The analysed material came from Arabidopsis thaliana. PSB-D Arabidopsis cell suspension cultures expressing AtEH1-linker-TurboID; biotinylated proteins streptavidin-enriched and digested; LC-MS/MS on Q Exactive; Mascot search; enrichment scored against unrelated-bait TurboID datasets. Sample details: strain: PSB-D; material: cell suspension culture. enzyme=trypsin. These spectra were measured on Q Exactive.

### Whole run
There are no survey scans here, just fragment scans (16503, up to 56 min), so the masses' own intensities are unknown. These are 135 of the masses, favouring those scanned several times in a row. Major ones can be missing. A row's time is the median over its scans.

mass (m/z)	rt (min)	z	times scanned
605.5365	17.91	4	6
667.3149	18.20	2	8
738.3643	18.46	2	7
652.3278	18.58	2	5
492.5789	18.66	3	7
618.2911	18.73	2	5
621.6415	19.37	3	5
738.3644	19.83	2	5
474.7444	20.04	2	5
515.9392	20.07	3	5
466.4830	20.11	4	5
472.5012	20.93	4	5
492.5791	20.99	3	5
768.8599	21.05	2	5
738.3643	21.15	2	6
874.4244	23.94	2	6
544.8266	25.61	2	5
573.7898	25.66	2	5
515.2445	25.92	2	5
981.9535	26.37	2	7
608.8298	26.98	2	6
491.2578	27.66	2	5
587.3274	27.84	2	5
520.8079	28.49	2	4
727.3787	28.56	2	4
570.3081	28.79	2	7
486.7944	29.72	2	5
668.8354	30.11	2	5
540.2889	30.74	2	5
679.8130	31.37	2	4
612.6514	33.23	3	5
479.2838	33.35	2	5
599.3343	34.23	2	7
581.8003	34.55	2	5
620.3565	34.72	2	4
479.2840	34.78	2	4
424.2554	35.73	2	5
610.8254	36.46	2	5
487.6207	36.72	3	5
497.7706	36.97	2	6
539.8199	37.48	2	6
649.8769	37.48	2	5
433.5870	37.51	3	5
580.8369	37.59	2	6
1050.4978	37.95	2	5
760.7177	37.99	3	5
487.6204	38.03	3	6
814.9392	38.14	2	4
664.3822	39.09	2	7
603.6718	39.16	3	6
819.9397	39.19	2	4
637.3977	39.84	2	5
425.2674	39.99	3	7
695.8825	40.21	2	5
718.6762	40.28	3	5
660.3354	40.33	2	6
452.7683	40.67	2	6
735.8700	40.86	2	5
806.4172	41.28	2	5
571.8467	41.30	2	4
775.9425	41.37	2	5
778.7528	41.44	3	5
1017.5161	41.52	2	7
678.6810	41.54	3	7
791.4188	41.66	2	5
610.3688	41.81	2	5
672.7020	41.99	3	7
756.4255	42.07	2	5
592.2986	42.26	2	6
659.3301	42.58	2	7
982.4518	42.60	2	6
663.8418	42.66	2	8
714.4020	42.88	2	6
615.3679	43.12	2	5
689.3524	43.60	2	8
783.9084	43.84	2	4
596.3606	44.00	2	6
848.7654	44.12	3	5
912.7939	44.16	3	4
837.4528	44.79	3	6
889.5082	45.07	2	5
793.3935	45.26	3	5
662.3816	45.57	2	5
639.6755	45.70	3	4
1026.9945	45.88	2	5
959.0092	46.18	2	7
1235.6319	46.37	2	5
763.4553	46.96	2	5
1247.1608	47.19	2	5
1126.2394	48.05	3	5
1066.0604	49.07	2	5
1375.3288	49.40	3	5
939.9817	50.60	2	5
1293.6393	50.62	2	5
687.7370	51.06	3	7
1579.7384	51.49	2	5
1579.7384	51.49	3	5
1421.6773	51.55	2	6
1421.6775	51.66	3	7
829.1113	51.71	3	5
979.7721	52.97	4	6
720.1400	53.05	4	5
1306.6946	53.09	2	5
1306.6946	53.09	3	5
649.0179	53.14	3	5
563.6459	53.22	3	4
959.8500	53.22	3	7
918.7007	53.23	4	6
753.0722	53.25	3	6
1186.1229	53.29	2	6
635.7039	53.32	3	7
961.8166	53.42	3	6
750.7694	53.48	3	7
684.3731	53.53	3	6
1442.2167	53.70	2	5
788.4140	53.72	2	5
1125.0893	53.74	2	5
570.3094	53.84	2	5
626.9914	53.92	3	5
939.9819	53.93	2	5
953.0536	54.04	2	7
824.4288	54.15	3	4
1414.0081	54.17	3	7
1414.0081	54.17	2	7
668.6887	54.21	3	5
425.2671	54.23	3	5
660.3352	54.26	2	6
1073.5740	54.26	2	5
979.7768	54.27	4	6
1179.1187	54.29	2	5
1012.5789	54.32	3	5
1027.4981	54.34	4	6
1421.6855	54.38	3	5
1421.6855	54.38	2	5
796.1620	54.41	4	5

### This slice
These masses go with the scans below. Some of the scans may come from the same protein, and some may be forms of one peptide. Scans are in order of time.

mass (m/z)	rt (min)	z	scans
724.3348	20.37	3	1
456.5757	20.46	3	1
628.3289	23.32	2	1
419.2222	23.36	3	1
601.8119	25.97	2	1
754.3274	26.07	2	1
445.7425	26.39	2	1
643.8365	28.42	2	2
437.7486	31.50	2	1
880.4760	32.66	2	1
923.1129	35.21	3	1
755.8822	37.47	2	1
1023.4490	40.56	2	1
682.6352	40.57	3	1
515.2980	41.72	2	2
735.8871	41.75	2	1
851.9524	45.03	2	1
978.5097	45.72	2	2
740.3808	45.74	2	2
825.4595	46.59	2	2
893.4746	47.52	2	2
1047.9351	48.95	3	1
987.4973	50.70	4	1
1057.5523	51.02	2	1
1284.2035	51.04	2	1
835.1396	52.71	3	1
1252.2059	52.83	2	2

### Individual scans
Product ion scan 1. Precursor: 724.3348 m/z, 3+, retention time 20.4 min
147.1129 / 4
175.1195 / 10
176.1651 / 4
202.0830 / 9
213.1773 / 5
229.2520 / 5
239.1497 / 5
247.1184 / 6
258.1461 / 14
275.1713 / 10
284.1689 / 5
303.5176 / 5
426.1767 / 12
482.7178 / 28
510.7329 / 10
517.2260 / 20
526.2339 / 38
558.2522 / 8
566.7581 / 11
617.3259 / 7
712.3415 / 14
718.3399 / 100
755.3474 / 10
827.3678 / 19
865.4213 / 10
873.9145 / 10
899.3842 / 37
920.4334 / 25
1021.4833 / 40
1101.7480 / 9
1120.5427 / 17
Peptide call: SNSHSSLNHSVTSTDNEVQK
Match confidence: very high
From: Uncharacterized protein (AN1_LOCUS19664, A0A654FU63)
Annotation:
147.1129 y1
202.0830 b2
258.1461 y2-17
275.1713 y2
426.1767 b4
482.7178 b9(2+)
517.2260 b10-18(2+)
526.2339 b10(2+)
566.7581 b11-18(2+)
617.3259 y5
718.3399 precursor-18(3+)
827.3678 b8
899.3842 b17(2+)
920.4334 y8
1021.4833 y9
1120.5427 y10

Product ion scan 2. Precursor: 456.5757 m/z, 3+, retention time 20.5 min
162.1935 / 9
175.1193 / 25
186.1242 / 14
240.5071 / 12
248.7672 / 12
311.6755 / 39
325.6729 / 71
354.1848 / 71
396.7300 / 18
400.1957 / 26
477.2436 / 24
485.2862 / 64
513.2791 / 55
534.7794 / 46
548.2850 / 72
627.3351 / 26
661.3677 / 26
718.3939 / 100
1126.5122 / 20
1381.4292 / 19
Peptide call: RENLHGLASTNR
Match confidence: very high
From: Small ribosomal subunit protein uS7m (RPS7, P92557)
Annotation:
175.1193 y1
325.6729 b5(2+)
354.1848 b6(2+)
400.1957 b3
477.2436 y4
485.2862 a4
513.2791 b4
548.2850 y5
661.3677 y6
718.3939 y7

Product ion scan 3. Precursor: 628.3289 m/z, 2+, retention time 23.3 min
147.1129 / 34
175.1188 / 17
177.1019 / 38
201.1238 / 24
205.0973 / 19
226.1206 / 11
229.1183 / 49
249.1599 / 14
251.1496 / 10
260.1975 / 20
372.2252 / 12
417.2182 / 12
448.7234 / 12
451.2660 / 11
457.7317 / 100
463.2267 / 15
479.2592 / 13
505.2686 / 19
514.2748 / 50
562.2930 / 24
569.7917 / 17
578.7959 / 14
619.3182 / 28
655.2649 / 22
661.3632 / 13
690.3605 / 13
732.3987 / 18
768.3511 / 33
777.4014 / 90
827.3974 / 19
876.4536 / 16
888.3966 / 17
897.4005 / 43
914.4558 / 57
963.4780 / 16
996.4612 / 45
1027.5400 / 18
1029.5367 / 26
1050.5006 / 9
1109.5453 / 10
Peptide call: VEIHSSDEVIK
Match confidence: very high
From: At5g02890 (At5g02890, Q9LYZ6)
Annotation:
147.1129 y1
201.1238 a2
229.1183 b2
251.1496 int. IH
260.1975 y2
448.7234 y8-18(2+)
451.2660 a4
457.7317 y8(2+)
479.2592 b4
505.2686 y9-18(2+)
514.2748 y9(2+)
569.7917 y10-18(2+)
578.7959 y10(2+)
619.3182 precursor-18(2+)
690.3605 y6
768.3511 b7
777.4014 y7
897.4005 b8
914.4558 y8
996.4612 b9
1027.5400 y9
1109.5453 b10

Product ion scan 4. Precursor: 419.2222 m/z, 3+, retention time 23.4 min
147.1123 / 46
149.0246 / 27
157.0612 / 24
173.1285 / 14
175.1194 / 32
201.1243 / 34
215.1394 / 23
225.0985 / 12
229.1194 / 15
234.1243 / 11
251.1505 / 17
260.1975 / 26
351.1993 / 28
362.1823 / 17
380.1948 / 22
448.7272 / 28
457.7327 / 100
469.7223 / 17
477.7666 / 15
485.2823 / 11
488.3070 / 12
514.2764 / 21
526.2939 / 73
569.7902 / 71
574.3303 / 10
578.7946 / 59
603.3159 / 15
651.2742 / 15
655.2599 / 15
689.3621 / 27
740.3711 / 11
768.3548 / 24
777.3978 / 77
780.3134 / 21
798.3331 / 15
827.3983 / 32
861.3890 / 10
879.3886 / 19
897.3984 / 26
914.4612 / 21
The same neutral mass as scan 3, at another charge and at about the same time. The peaks in common include scan 3's b8, y1, y2, y7, y8, y8(2+), y9(2+) and y10(2+).
Peptide call: VEIHSSDEVIK
Match confidence: very high
From: At5g02890 (At5g02890, Q9LYZ6)
Annotation:
147.1123 y1
201.1243 a2
225.0985 int. HS
229.1194 b2
251.1505 int. IH
260.1975 y2
380.1948 y7-18(2+)
448.7272 y8-18(2+)
457.7327 y8(2+)
488.3070 y4
514.2764 y9(2+)
569.7902 y10-18(2+)
578.7946 y10(2+)
768.3548 b7
777.3978 y7
879.3886 b8-18
897.3984 b8
914.4612 y8

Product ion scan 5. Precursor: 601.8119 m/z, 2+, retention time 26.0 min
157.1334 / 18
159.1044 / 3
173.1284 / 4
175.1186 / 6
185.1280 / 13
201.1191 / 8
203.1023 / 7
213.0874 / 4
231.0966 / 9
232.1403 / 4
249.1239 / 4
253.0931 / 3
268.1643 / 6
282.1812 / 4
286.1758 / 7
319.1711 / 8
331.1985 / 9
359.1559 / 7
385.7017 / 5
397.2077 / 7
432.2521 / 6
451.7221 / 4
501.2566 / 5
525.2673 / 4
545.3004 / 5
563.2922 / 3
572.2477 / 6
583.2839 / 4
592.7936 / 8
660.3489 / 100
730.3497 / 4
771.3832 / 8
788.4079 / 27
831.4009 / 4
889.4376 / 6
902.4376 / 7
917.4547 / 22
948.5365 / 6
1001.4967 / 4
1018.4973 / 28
Peptide call: ALTEQPMLSGR
Match confidence: very high
From: At5g02890 (At5g02890, Q9LYZ6)
Annotation:
157.1334 a2
175.1186 y1
185.1280 b2
203.1023 int. TE-28
213.0874 int. TE-18
231.0966 int. TE
232.1403 y2
268.1643 b3-18
286.1758 b3
319.1711 y3
359.1559 int. TEQ
385.7017 y7-18(2+)
397.2077 b4-18
432.2521 y4
525.2673 b5-18
563.2922 y5
660.3489 y6
788.4079 y7
917.4547 y8
1018.4973 y9
Probably co-isolated: LSVATFHDPSK/2 at m/z 601.31, with y3 331.1985, y5 583.2839, y6 730.3497, y7 831.4009, y8 902.4376

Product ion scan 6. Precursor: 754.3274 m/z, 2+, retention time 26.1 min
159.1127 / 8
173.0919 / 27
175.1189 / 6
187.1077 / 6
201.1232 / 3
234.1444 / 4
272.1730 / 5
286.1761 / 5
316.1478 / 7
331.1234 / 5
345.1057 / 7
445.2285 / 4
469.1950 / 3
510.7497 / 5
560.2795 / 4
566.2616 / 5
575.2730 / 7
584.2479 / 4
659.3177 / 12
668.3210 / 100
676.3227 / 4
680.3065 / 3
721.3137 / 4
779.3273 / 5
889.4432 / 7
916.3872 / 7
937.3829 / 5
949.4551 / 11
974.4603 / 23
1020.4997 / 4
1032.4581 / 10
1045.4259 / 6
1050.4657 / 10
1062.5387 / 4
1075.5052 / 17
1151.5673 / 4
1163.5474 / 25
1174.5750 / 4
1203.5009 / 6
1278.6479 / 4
Peptide call: DGGDLEWMDREGK
Match confidence: low
From: Putative E3 ubiquitin-protein ligase XBAT35 (XBAT35, Q4FE47), if the peptide is right
Annotation:
187.1077 y2-17
316.1478 y3-17
345.1057 b4
1032.4581 y8-18
1050.4657 y8
1163.5474 y9

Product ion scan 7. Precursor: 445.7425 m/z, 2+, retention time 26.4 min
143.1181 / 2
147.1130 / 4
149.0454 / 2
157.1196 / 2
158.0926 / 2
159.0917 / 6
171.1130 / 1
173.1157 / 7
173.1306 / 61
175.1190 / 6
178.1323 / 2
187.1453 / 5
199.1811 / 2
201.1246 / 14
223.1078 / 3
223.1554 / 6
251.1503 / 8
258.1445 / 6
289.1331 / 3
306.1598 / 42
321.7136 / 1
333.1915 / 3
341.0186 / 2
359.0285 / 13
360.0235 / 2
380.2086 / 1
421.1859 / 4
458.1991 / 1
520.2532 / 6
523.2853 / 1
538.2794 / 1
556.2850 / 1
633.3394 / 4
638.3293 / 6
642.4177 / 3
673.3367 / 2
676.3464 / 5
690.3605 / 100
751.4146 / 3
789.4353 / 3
Peptide call: TVGLVDMR
Match confidence: very high
From: Glycine-rich domain-containing protein 1 (GRDP1, Q9ZQ47)
Annotation:
143.1181 int. GL-28
158.0926 y1-17
171.1130 int. GL
173.1306 a2
175.1190 y1
201.1246 b2
258.1445 b3
289.1331 y2-17
306.1598 y2
421.1859 y3
520.2532 y4
633.3394 y5
673.3367 y6-17
690.3605 y6
789.4353 y7

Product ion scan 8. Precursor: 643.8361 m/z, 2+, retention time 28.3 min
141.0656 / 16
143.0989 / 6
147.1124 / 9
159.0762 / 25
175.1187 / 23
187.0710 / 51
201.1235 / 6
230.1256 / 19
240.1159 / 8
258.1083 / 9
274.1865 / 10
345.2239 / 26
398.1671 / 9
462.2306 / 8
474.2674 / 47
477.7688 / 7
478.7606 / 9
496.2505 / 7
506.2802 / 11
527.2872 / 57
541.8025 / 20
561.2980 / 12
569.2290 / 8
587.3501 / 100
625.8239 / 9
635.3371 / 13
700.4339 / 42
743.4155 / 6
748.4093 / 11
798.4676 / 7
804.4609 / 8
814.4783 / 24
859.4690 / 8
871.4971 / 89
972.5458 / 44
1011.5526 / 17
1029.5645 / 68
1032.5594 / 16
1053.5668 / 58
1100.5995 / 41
Peptide call: GEAGTGNIIEAVR
Match confidence: very high
From: Pyridoxal 5'-phosphate synthase subunit PDX1.3 (PDX13, Q8L940)
Annotation:
159.0762 a2
175.1187 y1
187.0710 b2
258.1083 b3
274.1865 y2
345.2239 y3
398.1671 b5-18
474.2674 y4
477.7688 y9-18(2+)
506.2802 y10-18(2+)
541.8025 y11-18(2+)
569.2290 b7-18
587.3501 y5
700.4339 y6
814.4783 y7
871.4971 y8
972.5458 y9
1011.5526 y10-18
1029.5645 y10
1100.5995 y11

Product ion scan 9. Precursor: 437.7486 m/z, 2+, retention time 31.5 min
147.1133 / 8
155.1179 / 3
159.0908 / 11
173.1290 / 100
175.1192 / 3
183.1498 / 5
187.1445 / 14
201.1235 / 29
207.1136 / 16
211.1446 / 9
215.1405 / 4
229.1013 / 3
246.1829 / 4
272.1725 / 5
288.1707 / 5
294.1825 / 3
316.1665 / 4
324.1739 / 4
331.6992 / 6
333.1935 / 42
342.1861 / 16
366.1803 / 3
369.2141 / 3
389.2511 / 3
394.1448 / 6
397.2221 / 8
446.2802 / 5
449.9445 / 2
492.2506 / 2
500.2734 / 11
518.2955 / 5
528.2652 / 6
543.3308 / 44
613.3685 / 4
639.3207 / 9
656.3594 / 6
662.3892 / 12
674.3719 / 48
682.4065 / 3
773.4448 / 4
Peptide call: TVMPLWK
Match confidence: high
From: Putative E3 ubiquitin-protein ligase XBAT35 (XBAT35, Q4FE47)
Annotation:
147.1133 y1
159.0908 imm(W)
173.1290 a2
183.1498 int. PL-28
201.1235 b2
211.1446 int. PL
229.1013 int. MP
272.1725 y4(2+)
316.1665 y2-17
333.1935 y2
342.1861 int. MPL
397.2221 int. PLW
446.2802 y3
528.2652 int. MPLW
543.3308 y4
674.3719 y5
773.4448 y6

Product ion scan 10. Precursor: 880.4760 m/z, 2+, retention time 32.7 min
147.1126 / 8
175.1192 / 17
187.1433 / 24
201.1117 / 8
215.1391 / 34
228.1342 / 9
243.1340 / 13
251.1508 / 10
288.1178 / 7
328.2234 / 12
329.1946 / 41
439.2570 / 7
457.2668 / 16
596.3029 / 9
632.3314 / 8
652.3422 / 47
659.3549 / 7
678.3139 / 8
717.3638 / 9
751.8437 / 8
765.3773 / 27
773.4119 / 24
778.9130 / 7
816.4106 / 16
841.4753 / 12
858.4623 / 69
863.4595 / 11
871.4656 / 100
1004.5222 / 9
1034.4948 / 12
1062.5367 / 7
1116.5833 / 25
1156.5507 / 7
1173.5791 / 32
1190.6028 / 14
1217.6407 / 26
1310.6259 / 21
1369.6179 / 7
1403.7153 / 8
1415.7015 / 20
Peptide call: TLIELGSNVNAYRPGR
Match confidence: high
From: Putative E3 ubiquitin-protein ligase XBAT35 (XBAT35, Q4FE47)
Annotation:
175.1192 y1
187.1433 a2
215.1391 b2
243.1340 int. IE
328.2234 b3
329.1946 y3
439.2570 b4-18
457.2668 b4
652.3422 y12(2+)
773.4119 y14(2+)
816.4106 y7-17
871.4656 precursor-18(2+)
1173.5791 y11-17
1190.6028 y11
1415.7015 y13-17

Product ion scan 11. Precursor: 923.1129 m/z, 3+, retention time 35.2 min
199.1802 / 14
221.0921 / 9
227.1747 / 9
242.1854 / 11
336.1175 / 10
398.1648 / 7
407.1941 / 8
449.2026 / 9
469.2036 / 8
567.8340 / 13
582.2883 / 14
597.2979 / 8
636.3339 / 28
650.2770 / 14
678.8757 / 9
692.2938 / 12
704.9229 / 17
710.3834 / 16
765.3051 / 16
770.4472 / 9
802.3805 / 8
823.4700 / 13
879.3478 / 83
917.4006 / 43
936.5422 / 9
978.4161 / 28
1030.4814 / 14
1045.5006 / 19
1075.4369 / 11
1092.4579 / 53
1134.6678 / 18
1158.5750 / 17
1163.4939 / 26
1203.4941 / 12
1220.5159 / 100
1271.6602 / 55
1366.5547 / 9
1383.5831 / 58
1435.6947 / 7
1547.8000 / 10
Peptide call: no confident match

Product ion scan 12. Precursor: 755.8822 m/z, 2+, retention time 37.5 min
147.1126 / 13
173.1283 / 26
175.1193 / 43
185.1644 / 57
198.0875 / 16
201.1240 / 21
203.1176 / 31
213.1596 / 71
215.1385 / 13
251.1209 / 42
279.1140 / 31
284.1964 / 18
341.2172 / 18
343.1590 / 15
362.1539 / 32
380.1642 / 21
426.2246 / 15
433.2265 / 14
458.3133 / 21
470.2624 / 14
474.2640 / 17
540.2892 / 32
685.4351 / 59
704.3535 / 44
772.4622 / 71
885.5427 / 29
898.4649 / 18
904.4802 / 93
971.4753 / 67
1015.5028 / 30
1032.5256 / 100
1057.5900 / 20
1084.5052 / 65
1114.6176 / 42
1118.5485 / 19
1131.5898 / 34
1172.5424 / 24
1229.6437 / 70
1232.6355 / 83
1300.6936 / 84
Peptide call: FMTVQSLTEEGLR
Match confidence: very high
From: Histidinol dehydrogenase, chloroplastic (HISN8, Q9C5U8)
Annotation:
175.1193 y1
251.1209 a2
279.1140 b2
362.1539 b3-18
380.1642 b3
474.2640 y4
704.3535 y6
904.4802 y8
1015.5028 y9-17
1032.5256 y9
1131.5898 y10
1232.6355 y11

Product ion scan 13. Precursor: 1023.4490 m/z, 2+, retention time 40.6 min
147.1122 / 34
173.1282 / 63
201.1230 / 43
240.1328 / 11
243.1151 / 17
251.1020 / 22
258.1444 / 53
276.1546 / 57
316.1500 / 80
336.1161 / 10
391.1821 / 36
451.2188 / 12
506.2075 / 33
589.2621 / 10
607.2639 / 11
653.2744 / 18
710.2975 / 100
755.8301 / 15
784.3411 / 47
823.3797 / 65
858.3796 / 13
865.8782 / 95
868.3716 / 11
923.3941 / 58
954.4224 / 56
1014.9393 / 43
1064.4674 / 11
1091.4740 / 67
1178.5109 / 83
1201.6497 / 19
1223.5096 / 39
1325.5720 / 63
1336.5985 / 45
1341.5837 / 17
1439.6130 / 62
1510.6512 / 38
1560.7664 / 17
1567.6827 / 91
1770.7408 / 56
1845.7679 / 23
Peptide call: SLDYGANFSHMLGFDDEK
Match confidence: very high
From: Citrate synthase 4, mitochondrial (CSY4, P20115)
Annotation:
147.1122 y1
173.1282 a2
201.1230 b2
258.1444 y2-18
276.1546 y2
316.1500 b3
336.1161 int. DYG
391.1821 y3
506.2075 y4
589.2621 b6-18
607.2639 b6
653.2744 y5
710.2975 y6
755.8301 y13(2+)
784.3411 y14(2+)
823.3797 y7
865.8782 y15(2+)
868.3716 b8
923.3941 y16(2+)
954.4224 y8
1014.9393 precursor-17(2+)
1091.4740 y9
1178.5109 y10
1223.5096 b11
1325.5720 y11
1336.5985 b12
1439.6130 y12
1510.6512 y13
1567.6827 y14
1770.7408 b16
1845.7679 y16

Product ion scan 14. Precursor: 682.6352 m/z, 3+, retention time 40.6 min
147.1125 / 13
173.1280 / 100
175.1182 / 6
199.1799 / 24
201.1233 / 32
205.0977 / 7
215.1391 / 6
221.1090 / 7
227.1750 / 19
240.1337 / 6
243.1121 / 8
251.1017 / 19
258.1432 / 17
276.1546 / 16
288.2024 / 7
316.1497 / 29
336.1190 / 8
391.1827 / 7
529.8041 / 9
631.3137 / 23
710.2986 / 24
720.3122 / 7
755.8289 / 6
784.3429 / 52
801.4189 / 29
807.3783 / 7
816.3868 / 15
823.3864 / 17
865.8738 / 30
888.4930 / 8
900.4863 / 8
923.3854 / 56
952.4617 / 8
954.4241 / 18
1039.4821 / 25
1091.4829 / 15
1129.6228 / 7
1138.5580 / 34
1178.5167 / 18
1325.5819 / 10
Same neutral mass as scan 13, in a different charge state and at about the same time. Shared peaks include that scan's y8, y9, y10, y11, y13(2+), y14(2+), y15(2+) and y16(2+).
Peptide call: SLDYGANFSHMLGFDDEK
Match confidence: very high
From: Citrate synthase 4, mitochondrial (CSY4, P20115)
Annotation:
147.1125 y1
173.1280 a2
201.1233 b2
205.0977 int. GF
258.1432 y2-18
276.1546 y2
316.1497 b3
336.1190 int. DYG
391.1827 y3
710.2986 y6
720.3122 y12(2+)
755.8289 y13(2+)
784.3429 y14(2+)
823.3864 y7
865.8738 y15(2+)
923.3854 y16(2+)
954.4241 y8
1091.4829 y9
1178.5167 y10
1325.5819 y11

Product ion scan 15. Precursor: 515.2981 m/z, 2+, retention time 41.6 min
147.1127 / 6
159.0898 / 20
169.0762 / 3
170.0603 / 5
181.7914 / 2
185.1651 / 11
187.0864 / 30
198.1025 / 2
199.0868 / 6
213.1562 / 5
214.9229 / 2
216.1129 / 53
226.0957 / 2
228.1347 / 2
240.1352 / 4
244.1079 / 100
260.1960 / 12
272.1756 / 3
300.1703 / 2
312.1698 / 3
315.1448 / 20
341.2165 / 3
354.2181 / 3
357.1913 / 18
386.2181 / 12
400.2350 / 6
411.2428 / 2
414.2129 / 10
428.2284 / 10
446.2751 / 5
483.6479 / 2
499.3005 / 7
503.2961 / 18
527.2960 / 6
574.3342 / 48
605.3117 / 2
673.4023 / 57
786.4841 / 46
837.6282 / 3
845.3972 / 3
Peptide call: GWLVAGWIK
Match confidence: very high
From: At5g02890 (At5g02890, Q9LYZ6)
Annotation:
147.1127 y1
159.0898 imm(W)
216.1129 a2
226.0957 b2-18
228.1347 int. VAG
244.1079 b2
260.1960 y2
272.1756 int. WL-28
300.1703 int. WL
315.1448 int. AGW
341.2165 int. LVAG
357.1913 b3
414.2129 int. VAGW
428.2284 int. AGWI
446.2751 y3
499.3005 a5
503.2961 y4
527.2960 b5
574.3342 y5
673.4023 y6
786.4841 y7

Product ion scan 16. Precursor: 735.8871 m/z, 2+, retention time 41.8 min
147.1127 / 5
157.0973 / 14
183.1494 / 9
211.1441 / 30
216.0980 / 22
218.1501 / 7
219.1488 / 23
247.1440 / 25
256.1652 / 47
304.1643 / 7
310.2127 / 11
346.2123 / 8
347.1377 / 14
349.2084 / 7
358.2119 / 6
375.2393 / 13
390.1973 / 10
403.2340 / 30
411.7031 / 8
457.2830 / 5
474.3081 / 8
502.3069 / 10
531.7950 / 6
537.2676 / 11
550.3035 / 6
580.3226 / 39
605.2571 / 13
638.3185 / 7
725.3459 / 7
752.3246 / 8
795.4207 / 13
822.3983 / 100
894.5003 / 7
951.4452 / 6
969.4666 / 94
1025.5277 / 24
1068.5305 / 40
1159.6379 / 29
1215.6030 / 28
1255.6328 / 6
Peptide call: GVVFVFPSTFGDAK
Match confidence: very high
From: At5g02890 (At5g02890, Q9LYZ6)
Annotation:
147.1127 y1
157.0973 b2
218.1501 y2
219.1488 int. VF-28
247.1440 int. VF
256.1652 b3
346.2123 int. VVF
375.2393 a4
390.1973 y4
403.2340 b4
411.7031 y8(2+)
474.3081 a5
502.3069 b5
537.2676 y5
605.2571 int. PSTFGD
638.3185 y6
725.3459 y7
822.3983 y8
969.4666 y9
1068.5305 y10
1215.6030 y11
Probably co-isolated: TNMVMVFGEITTK/2 at m/z 735.87, with b2 216.0980, b3 347.1377, y3 349.2084, y7 795.4207, y9 1025.5277

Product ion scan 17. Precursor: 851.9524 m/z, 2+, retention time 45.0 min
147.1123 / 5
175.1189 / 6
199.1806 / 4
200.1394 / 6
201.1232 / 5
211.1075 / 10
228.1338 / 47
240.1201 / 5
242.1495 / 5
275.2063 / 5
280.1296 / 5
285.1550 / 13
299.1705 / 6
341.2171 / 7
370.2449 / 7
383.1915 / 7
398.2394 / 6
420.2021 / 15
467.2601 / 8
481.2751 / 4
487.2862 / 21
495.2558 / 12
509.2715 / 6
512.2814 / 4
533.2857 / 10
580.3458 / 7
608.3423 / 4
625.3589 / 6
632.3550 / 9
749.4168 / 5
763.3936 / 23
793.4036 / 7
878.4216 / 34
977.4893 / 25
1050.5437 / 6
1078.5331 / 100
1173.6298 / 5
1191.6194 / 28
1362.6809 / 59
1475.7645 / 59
Peptide call: VQLGNITVDMVIGGMR
Match confidence: very high
From: Citrate synthase 4, mitochondrial (CSY4, P20115)
Annotation:
175.1189 y1
200.1394 a2
201.1232 int. TV
211.1075 b2-17
228.1338 b2
242.1495 int. QL
285.1550 int. LGN
299.1705 int. QLG
341.2171 b3
370.2449 a4
398.2394 b4
420.2021 y4
495.2558 b5-17
512.2814 b5
533.2857 y5
608.3423 b6-17
625.3589 b6
632.3550 y6
763.3936 y7
793.4036 y15-18(2+)
878.4216 y8
977.4893 y9
1078.5331 y10
1191.6194 y11
1362.6809 y13
1475.7645 y14

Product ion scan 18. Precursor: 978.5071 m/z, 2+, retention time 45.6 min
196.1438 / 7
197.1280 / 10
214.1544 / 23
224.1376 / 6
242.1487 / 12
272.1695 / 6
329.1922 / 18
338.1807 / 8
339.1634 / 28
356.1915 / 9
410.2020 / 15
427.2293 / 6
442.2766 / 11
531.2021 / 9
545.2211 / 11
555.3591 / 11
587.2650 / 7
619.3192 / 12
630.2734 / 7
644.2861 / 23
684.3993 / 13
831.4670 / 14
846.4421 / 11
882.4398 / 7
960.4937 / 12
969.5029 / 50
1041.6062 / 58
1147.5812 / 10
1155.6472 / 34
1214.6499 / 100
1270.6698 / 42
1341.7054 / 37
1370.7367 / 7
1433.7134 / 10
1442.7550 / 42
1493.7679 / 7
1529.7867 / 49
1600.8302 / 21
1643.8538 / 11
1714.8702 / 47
Peptide call: QINASTADNPLFEILGPR
Match confidence: high
From: Glycine-rich domain-containing protein 1 (GRDP1, Q9ZQ47)
Annotation:
214.1544 a2
224.1376 b2-18
242.1487 b2
272.1695 y2
329.1922 y3
338.1807 b3-18
339.1634 b3-17
356.1915 b3
410.2020 b4-17
427.2293 b4
442.2766 y4
555.3591 y5
684.3993 y6
831.4670 y7
969.5029 precursor-18(2+)
1041.6062 y9
1155.6472 y10
1270.6698 y11
1341.7054 y12
1442.7550 y13
1529.7867 y14
1600.8302 y15
1714.8702 y16

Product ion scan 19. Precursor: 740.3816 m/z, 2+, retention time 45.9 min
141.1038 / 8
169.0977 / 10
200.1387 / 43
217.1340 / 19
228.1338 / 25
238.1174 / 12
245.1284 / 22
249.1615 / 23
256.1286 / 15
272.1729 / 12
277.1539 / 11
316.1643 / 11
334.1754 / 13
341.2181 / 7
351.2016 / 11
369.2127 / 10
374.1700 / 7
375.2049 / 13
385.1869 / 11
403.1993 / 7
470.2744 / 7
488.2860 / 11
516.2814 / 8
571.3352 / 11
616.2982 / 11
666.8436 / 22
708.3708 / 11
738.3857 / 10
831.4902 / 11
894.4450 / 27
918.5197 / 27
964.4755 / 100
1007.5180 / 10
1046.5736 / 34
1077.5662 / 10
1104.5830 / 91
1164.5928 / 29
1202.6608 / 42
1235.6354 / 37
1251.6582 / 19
Peptide call: FPASLPEFLEMAK
Match confidence: very high
From: At5g02890 (At5g02890, Q9LYZ6)
Annotation:
200.1387 y2-18
217.1340 a2
238.1174 int. PAS-18
245.1284 b2
256.1286 int. PAS
316.1643 b3
369.2127 int. PASL
374.1700 int. PEF
375.2049 a4
385.1869 b4-18
403.1993 b4
488.2860 a5
516.2814 b5
616.2982 int. PEFLE
666.8436 y12(2+)
738.3857 y6
964.4755 y8
1077.5662 y9
1164.5928 y10
1235.6354 y11

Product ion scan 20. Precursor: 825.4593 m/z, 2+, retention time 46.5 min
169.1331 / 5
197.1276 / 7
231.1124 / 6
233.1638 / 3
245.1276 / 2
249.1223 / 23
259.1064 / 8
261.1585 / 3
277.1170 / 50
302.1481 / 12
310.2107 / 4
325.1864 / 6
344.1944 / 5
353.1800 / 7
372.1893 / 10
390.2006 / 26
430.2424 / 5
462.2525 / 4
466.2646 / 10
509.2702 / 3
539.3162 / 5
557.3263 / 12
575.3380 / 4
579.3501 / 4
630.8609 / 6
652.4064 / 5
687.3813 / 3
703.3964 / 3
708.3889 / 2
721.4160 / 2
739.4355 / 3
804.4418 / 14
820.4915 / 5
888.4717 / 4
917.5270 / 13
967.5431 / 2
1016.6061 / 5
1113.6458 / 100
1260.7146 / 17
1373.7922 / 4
Peptide call: EFLFPVITQLSVEK
Match confidence: very high
From: Glycine-rich domain-containing protein 1 (GRDP1, Q9ZQ47)
Annotation:
169.1331 int. PV-28
197.1276 int. PV
233.1638 int. FL-28
245.1276 int. FP
249.1223 a2
259.1064 b2-18
261.1585 int. FL
277.1170 b2
310.2107 int. PVI
344.1944 int. FPV
372.1893 b3-18
390.2006 b3
462.2525 y4
539.3162 int. PVITQ
557.3263 y10(2+)
575.3380 y5
630.8609 y11(2+)
703.3964 y6
804.4418 y7
917.5270 y8
1113.6458 y10
1260.7146 y11
1373.7922 y12

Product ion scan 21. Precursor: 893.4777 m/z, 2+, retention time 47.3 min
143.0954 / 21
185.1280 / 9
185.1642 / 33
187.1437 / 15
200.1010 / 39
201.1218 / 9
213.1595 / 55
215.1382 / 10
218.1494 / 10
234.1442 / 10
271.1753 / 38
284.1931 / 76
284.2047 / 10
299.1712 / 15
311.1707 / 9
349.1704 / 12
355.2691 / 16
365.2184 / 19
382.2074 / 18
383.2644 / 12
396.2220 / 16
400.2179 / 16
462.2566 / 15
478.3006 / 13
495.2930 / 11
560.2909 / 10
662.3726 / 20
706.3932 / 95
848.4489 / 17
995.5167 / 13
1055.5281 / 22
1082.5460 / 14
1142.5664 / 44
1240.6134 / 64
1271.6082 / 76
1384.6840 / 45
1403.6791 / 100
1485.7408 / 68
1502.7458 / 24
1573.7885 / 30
Peptide call: VLAVYTGSFWSLLDSK
Match confidence: very high
From: Glycine-rich domain-containing protein 1 (GRDP1, Q9ZQ47)
Annotation:
185.1280 int. LA
185.1642 a2
201.1218 int. SL
213.1595 b2
234.1442 y2
284.1931 b3
349.1704 y3
355.2691 a4
383.2644 b4
462.2566 y4
662.3726 y6
848.4489 y7
995.5167 y8
1082.5460 y9
1240.6134 y11
1403.6791 y12
1502.7458 y13
1573.7885 y14

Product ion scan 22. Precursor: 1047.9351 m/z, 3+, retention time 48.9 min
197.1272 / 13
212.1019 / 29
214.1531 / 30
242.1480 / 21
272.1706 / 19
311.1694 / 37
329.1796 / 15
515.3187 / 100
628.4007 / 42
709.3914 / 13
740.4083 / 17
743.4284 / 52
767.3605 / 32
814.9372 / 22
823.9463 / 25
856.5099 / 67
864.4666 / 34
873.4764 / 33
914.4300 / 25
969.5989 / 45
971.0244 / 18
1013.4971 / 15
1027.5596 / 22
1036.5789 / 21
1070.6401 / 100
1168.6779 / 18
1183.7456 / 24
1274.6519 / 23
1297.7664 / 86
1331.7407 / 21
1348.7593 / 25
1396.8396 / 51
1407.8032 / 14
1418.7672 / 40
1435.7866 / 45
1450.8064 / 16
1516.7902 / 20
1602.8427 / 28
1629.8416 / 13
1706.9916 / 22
Peptide call: QISPVPIHLSIYSPNVVNLTLIDLPGLTK
Match confidence: very high
From: Phragmoplastin DRP1E (DRP1E, Q9FNX5)
Annotation:
197.1272 int. PV
212.1019 int. PN
214.1531 a2
242.1480 b2
311.1694 b3-18
329.1796 b3
515.3187 y5
628.4007 y6
709.3914 b13-18(2+)
743.4284 y7
814.9372 b15-18(2+)
823.9463 b15(2+)
856.5099 y8
864.4666 b16-18(2+)
873.4764 b16(2+)
969.5989 y9
971.0244 b18-18(2+)
1027.5596 b19-18(2+)
1036.5789 b19(2+)
1070.6401 y10
1168.6779 b11-17
1297.7664 y12
1331.7407 b12-17
1348.7593 b12
1396.8396 y13
1407.8032 a13
1418.7672 b13-17
1435.7866 b13
1450.8064 y27(2+)
1629.8416 b15-17
1706.9916 y16

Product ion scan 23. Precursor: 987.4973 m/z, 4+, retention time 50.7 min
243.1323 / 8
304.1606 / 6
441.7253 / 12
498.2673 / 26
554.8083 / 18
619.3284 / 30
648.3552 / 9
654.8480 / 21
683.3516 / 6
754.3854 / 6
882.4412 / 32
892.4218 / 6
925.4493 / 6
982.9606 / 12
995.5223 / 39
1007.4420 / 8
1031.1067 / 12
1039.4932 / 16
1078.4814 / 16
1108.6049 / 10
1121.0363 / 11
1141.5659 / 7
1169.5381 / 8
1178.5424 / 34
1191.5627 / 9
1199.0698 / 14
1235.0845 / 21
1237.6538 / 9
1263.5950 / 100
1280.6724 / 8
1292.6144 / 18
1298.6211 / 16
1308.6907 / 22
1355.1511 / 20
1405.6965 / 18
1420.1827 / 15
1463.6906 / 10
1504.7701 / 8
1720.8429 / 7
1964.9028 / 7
Peptide call: IGHFVEAQILEAIGIDYIDESEVLTLADEDHHINK
Match confidence: very high
From: Pyridoxal 5'-phosphate synthase subunit PDX1.3 (PDX13, Q8L940)
Annotation:
243.1323 int. LE
441.7253 b8(2+)
498.2673 b9(2+)
554.8083 b10(2+)
619.3284 b11(2+)
648.3552 y5
654.8480 b12(2+)
683.3516 b6
754.3854 b7
882.4412 b8
892.4218 y7
925.4493 y16(2+)
982.9606 y17(2+)
995.5223 b9
1007.4420 y8
1039.4932 y18(2+)
1078.4814 y9
1108.6049 b10
1121.0363 y19(2+)
1169.5381 y20-18(2+)
1178.5424 y20(2+)
1191.5627 y10
1235.0845 y21(2+)
1237.6538 b11
1263.5950 y22(2+)
1292.6144 y11
1308.6907 b12
1405.6965 y12
1420.1827 y25(2+)
1504.7701 y13
1720.8429 y15
1964.9028 y17

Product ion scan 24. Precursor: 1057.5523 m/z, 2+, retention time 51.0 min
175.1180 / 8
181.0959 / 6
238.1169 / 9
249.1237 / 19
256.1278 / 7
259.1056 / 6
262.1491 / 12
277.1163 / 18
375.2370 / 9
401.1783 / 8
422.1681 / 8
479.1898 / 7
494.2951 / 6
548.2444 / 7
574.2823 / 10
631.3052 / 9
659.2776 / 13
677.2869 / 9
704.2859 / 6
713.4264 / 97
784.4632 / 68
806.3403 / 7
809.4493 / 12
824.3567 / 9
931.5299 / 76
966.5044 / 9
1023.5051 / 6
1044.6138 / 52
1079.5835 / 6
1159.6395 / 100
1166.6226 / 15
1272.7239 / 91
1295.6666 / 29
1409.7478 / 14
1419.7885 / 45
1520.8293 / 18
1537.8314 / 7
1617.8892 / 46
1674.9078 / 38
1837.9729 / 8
Peptide call: EFYGPTFLDLFAPQLLSR
Match confidence: very high
From: Putative E3 ubiquitin-protein ligase XBAT35 (XBAT35, Q4FE47)
Annotation:
175.1180 y1
238.1169 int. GPT-18
249.1237 a2
256.1278 int. GPT
259.1056 b2-18
262.1491 y2
277.1163 b2
375.2370 y3
422.1681 b3-18
479.1898 b4-18
574.2823 int. PTFLD
677.2869 b6-18
713.4264 y6
784.4632 y7
809.4493 y14(2+)
824.3567 b7-18
931.5299 y8
1044.6138 y9
1159.6395 y10
1272.7239 y11
1419.7885 y12
1520.8293 y13
1617.8892 y14
1674.9078 y15
1837.9729 y16
Probably co-isolated: ADLEM(+15.99)QIESLTEELAYLK/2 at m/z 1056.52, with y4 494.2951, b6 704.2859, y8 966.5044, y10 1166.6226, y11 1295.6666

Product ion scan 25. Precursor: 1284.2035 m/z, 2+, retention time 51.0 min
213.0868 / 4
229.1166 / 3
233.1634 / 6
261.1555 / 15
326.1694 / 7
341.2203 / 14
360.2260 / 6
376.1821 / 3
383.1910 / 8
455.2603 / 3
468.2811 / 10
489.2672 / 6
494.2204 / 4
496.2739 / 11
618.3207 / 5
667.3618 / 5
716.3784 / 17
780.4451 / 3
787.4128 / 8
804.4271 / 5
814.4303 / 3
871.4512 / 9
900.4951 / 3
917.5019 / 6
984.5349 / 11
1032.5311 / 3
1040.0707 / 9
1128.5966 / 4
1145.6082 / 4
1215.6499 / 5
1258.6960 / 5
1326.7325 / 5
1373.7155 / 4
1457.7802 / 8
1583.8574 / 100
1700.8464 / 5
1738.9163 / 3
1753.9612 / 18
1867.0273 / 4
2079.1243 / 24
Peptide call: IFVEPDLGIPLDLLDLSVYNPPK
Match confidence: very high
From: Protein PAF1 homolog (VIP2, F4HQA1)
Annotation:
213.0868 int. PD
229.1166 int. VE
233.1634 a2
261.1555 b2
326.1694 int. VEP
341.2203 y3
360.2260 b3
376.1821 int. FVE
383.1910 int. PDLG
455.2603 y4
489.2672 b4
496.2739 int. PDLGI
618.3207 y5
667.3618 int. PLDLLD
804.4271 y7
814.4303 b7
871.4512 b8
917.5019 y8
984.5349 b9
1032.5311 y9
1040.0707 y19(2+)
1128.5966 y10-17
1145.6082 y10
1258.6960 y11
1373.7155 y12
1583.8574 y14
1753.9612 y16
2079.1243 y19

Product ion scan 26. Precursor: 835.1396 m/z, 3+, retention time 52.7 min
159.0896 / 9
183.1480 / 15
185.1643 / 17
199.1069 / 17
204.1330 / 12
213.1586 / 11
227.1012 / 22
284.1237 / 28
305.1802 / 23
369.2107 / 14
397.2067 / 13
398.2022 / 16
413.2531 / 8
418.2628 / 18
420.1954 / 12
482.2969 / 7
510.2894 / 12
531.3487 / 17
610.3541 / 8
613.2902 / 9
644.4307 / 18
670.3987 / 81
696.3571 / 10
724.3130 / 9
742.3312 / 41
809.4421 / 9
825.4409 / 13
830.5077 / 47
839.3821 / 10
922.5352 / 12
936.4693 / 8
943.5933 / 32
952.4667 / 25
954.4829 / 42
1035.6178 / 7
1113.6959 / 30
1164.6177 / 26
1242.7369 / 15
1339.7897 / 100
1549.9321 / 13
Peptide call: VLPTAQSGAEPLPEGLLWLLLTGK
Match confidence: very high
From: Citrate synthase 4, mitochondrial (CSY4, P20115)
Annotation:
159.0896 imm(W)
185.1643 a2
199.1069 int. PT
204.1330 y2
213.1586 b2
227.1012 int. EP
284.1237 int. PEG
305.1802 y3
397.2067 int. LPEG
398.2022 int. PTAQ
413.2531 int. LLW
418.2628 y4
482.2969 b5
510.2894 int. PEGLL
531.3487 y5
610.3541 b6
644.4307 y6
670.3987 y12(2+)
825.4409 b9
830.5077 y7
936.4693 b10-18
943.5933 y8
954.4829 b10
1113.6959 y10
1164.6177 b12
1242.7369 y11
1339.7897 y12
1549.9321 y14

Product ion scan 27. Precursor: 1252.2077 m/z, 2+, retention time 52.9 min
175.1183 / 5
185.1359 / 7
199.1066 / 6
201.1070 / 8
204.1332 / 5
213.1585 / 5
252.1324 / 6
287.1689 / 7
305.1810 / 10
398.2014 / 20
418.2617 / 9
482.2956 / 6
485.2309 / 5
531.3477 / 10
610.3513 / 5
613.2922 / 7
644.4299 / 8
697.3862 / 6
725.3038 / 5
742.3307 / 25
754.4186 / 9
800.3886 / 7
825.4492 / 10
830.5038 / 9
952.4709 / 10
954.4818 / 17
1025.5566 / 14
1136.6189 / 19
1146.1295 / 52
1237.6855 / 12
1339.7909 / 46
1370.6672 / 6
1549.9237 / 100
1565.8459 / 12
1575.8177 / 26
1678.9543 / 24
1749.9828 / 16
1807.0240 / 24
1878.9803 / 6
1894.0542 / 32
The same neutral mass as scan 26, at another charge and at about the same time. The peaks in common include that scan's y2, y3, y4, y5, y6, y7, y12 and y14.
Peptide call: VLPTAQSGAEPLPEGLLWLLLTGK
Match confidence: very high
From: Citrate synthase 4, mitochondrial (CSY4, P20115)
Annotation:
199.1066 int. PT
204.1332 y2
213.1585 b2
287.1689 y3-18
305.1810 y3
398.2014 int. PTAQ
418.2617 y4
482.2956 b5
485.2309 int. PTAQS
531.3477 y5
610.3513 b6
644.4299 y6
697.3862 b7
825.4492 b9
830.5038 y7
954.4818 b10
1146.1295 y22(2+)
1339.7909 y12
1549.9237 y14
1678.9543 y15
1807.0240 y17
1894.0542 y18

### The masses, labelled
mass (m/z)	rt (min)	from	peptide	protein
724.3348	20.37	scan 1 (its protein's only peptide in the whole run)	SNSHSSLNHSVTSTDNEVQK	Uncharacterized protein (A0A654FU63) (rests on one peptide)
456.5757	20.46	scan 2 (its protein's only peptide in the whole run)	RENLHGLASTNR	RPS7 (rests on one peptide)
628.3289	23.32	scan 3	VEIHSSDEVIK	At5g02890 (Q9LYZ6)
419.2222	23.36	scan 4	VEIHSSDEVIK	At5g02890 (Q9LYZ6)
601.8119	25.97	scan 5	ALTEQPMLSGR	At5g02890 (Q9LYZ6)
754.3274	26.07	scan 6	DGGDLEWMDREGK (uncertain)	XBAT35, if the peptide is right
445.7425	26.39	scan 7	TVGLVDMR	GRDP1
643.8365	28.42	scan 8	GEAGTGNIIEAVR	PDX13
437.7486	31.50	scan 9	TVMPLWK	XBAT35
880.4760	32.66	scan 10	TLIELGSNVNAYRPGR	XBAT35
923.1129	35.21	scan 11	unassigned	-
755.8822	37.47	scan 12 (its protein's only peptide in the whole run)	FMTVQSLTEEGLR	HISN8 (rests on one peptide)
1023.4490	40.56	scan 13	SLDYGANFSHMLGFDDEK	CSY4
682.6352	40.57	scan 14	SLDYGANFSHMLGFDDEK	CSY4
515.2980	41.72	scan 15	GWLVAGWIK	At5g02890 (Q9LYZ6)
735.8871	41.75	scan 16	GVVFVFPSTFGDAK	At5g02890 (Q9LYZ6)
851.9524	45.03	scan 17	VQLGNITVDMVIGGMR	CSY4
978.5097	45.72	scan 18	QINASTADNPLFEILGPR	GRDP1
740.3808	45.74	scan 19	FPASLPEFLEMAK	At5g02890 (Q9LYZ6)
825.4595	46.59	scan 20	EFLFPVITQLSVEK	GRDP1
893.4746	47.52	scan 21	VLAVYTGSFWSLLDSK	GRDP1
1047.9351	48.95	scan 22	QISPVPIHLSIYSPNVVNLTLIDLPGLTK	DRP1E
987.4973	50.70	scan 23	IGHFVEAQILEAIGIDYIDESEVLTLADEDHHINK	PDX13
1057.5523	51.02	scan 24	EFYGPTFLDLFAPQLLSR	XBAT35
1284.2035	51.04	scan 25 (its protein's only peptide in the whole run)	IFVEPDLGIPLDLLDLSVYNPPK	VIP2 (rests on one peptide)
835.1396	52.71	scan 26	VLPTAQSGAEPLPEGLLWLLLTGK	CSY4
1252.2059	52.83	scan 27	VLPTAQSGAEPLPEGLLWLLLTGK	CSY4

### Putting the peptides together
- Scans 3, 4, 5, 15, 16 and 19: 5 peptides of At5g02890 (At5g02890, Q9LYZ6). These scans cover residues 62-70, 76-86, 114-126, 279-289 and 328-341 of its 353 residues.
- Scans 7, 18, 20 and 21: 4 peptides of Glycine-rich domain-containing protein 1 (GRDP1, Q9ZQ47). These scans cover residues 422-435, 540-555, 560-577 and 618-625 of its 819 residues.
- Scans 8 and 23: 2 peptides of Pyridoxal 5'-phosphate synthase subunit PDX1.3 (PDX13, Q8L940). These scans cover residues 100-134 and 166-178 of its 309 residues.
- Scans 9, 10 and 24: 3 peptides of Putative E3 ubiquitin-protein ligase XBAT35 (XBAT35, Q4FE47). These scans cover residues 59-74, 141-158 and 193-199 of its 462 residues. Scan 6 may belong here too.
- Scans 13, 14, 17, 26 and 27: 3 peptides of Citrate synthase 4, mitochondrial (CSY4, P20115). These scans cover residues 66-81, 112-135 and 240-257 of its 474 residues.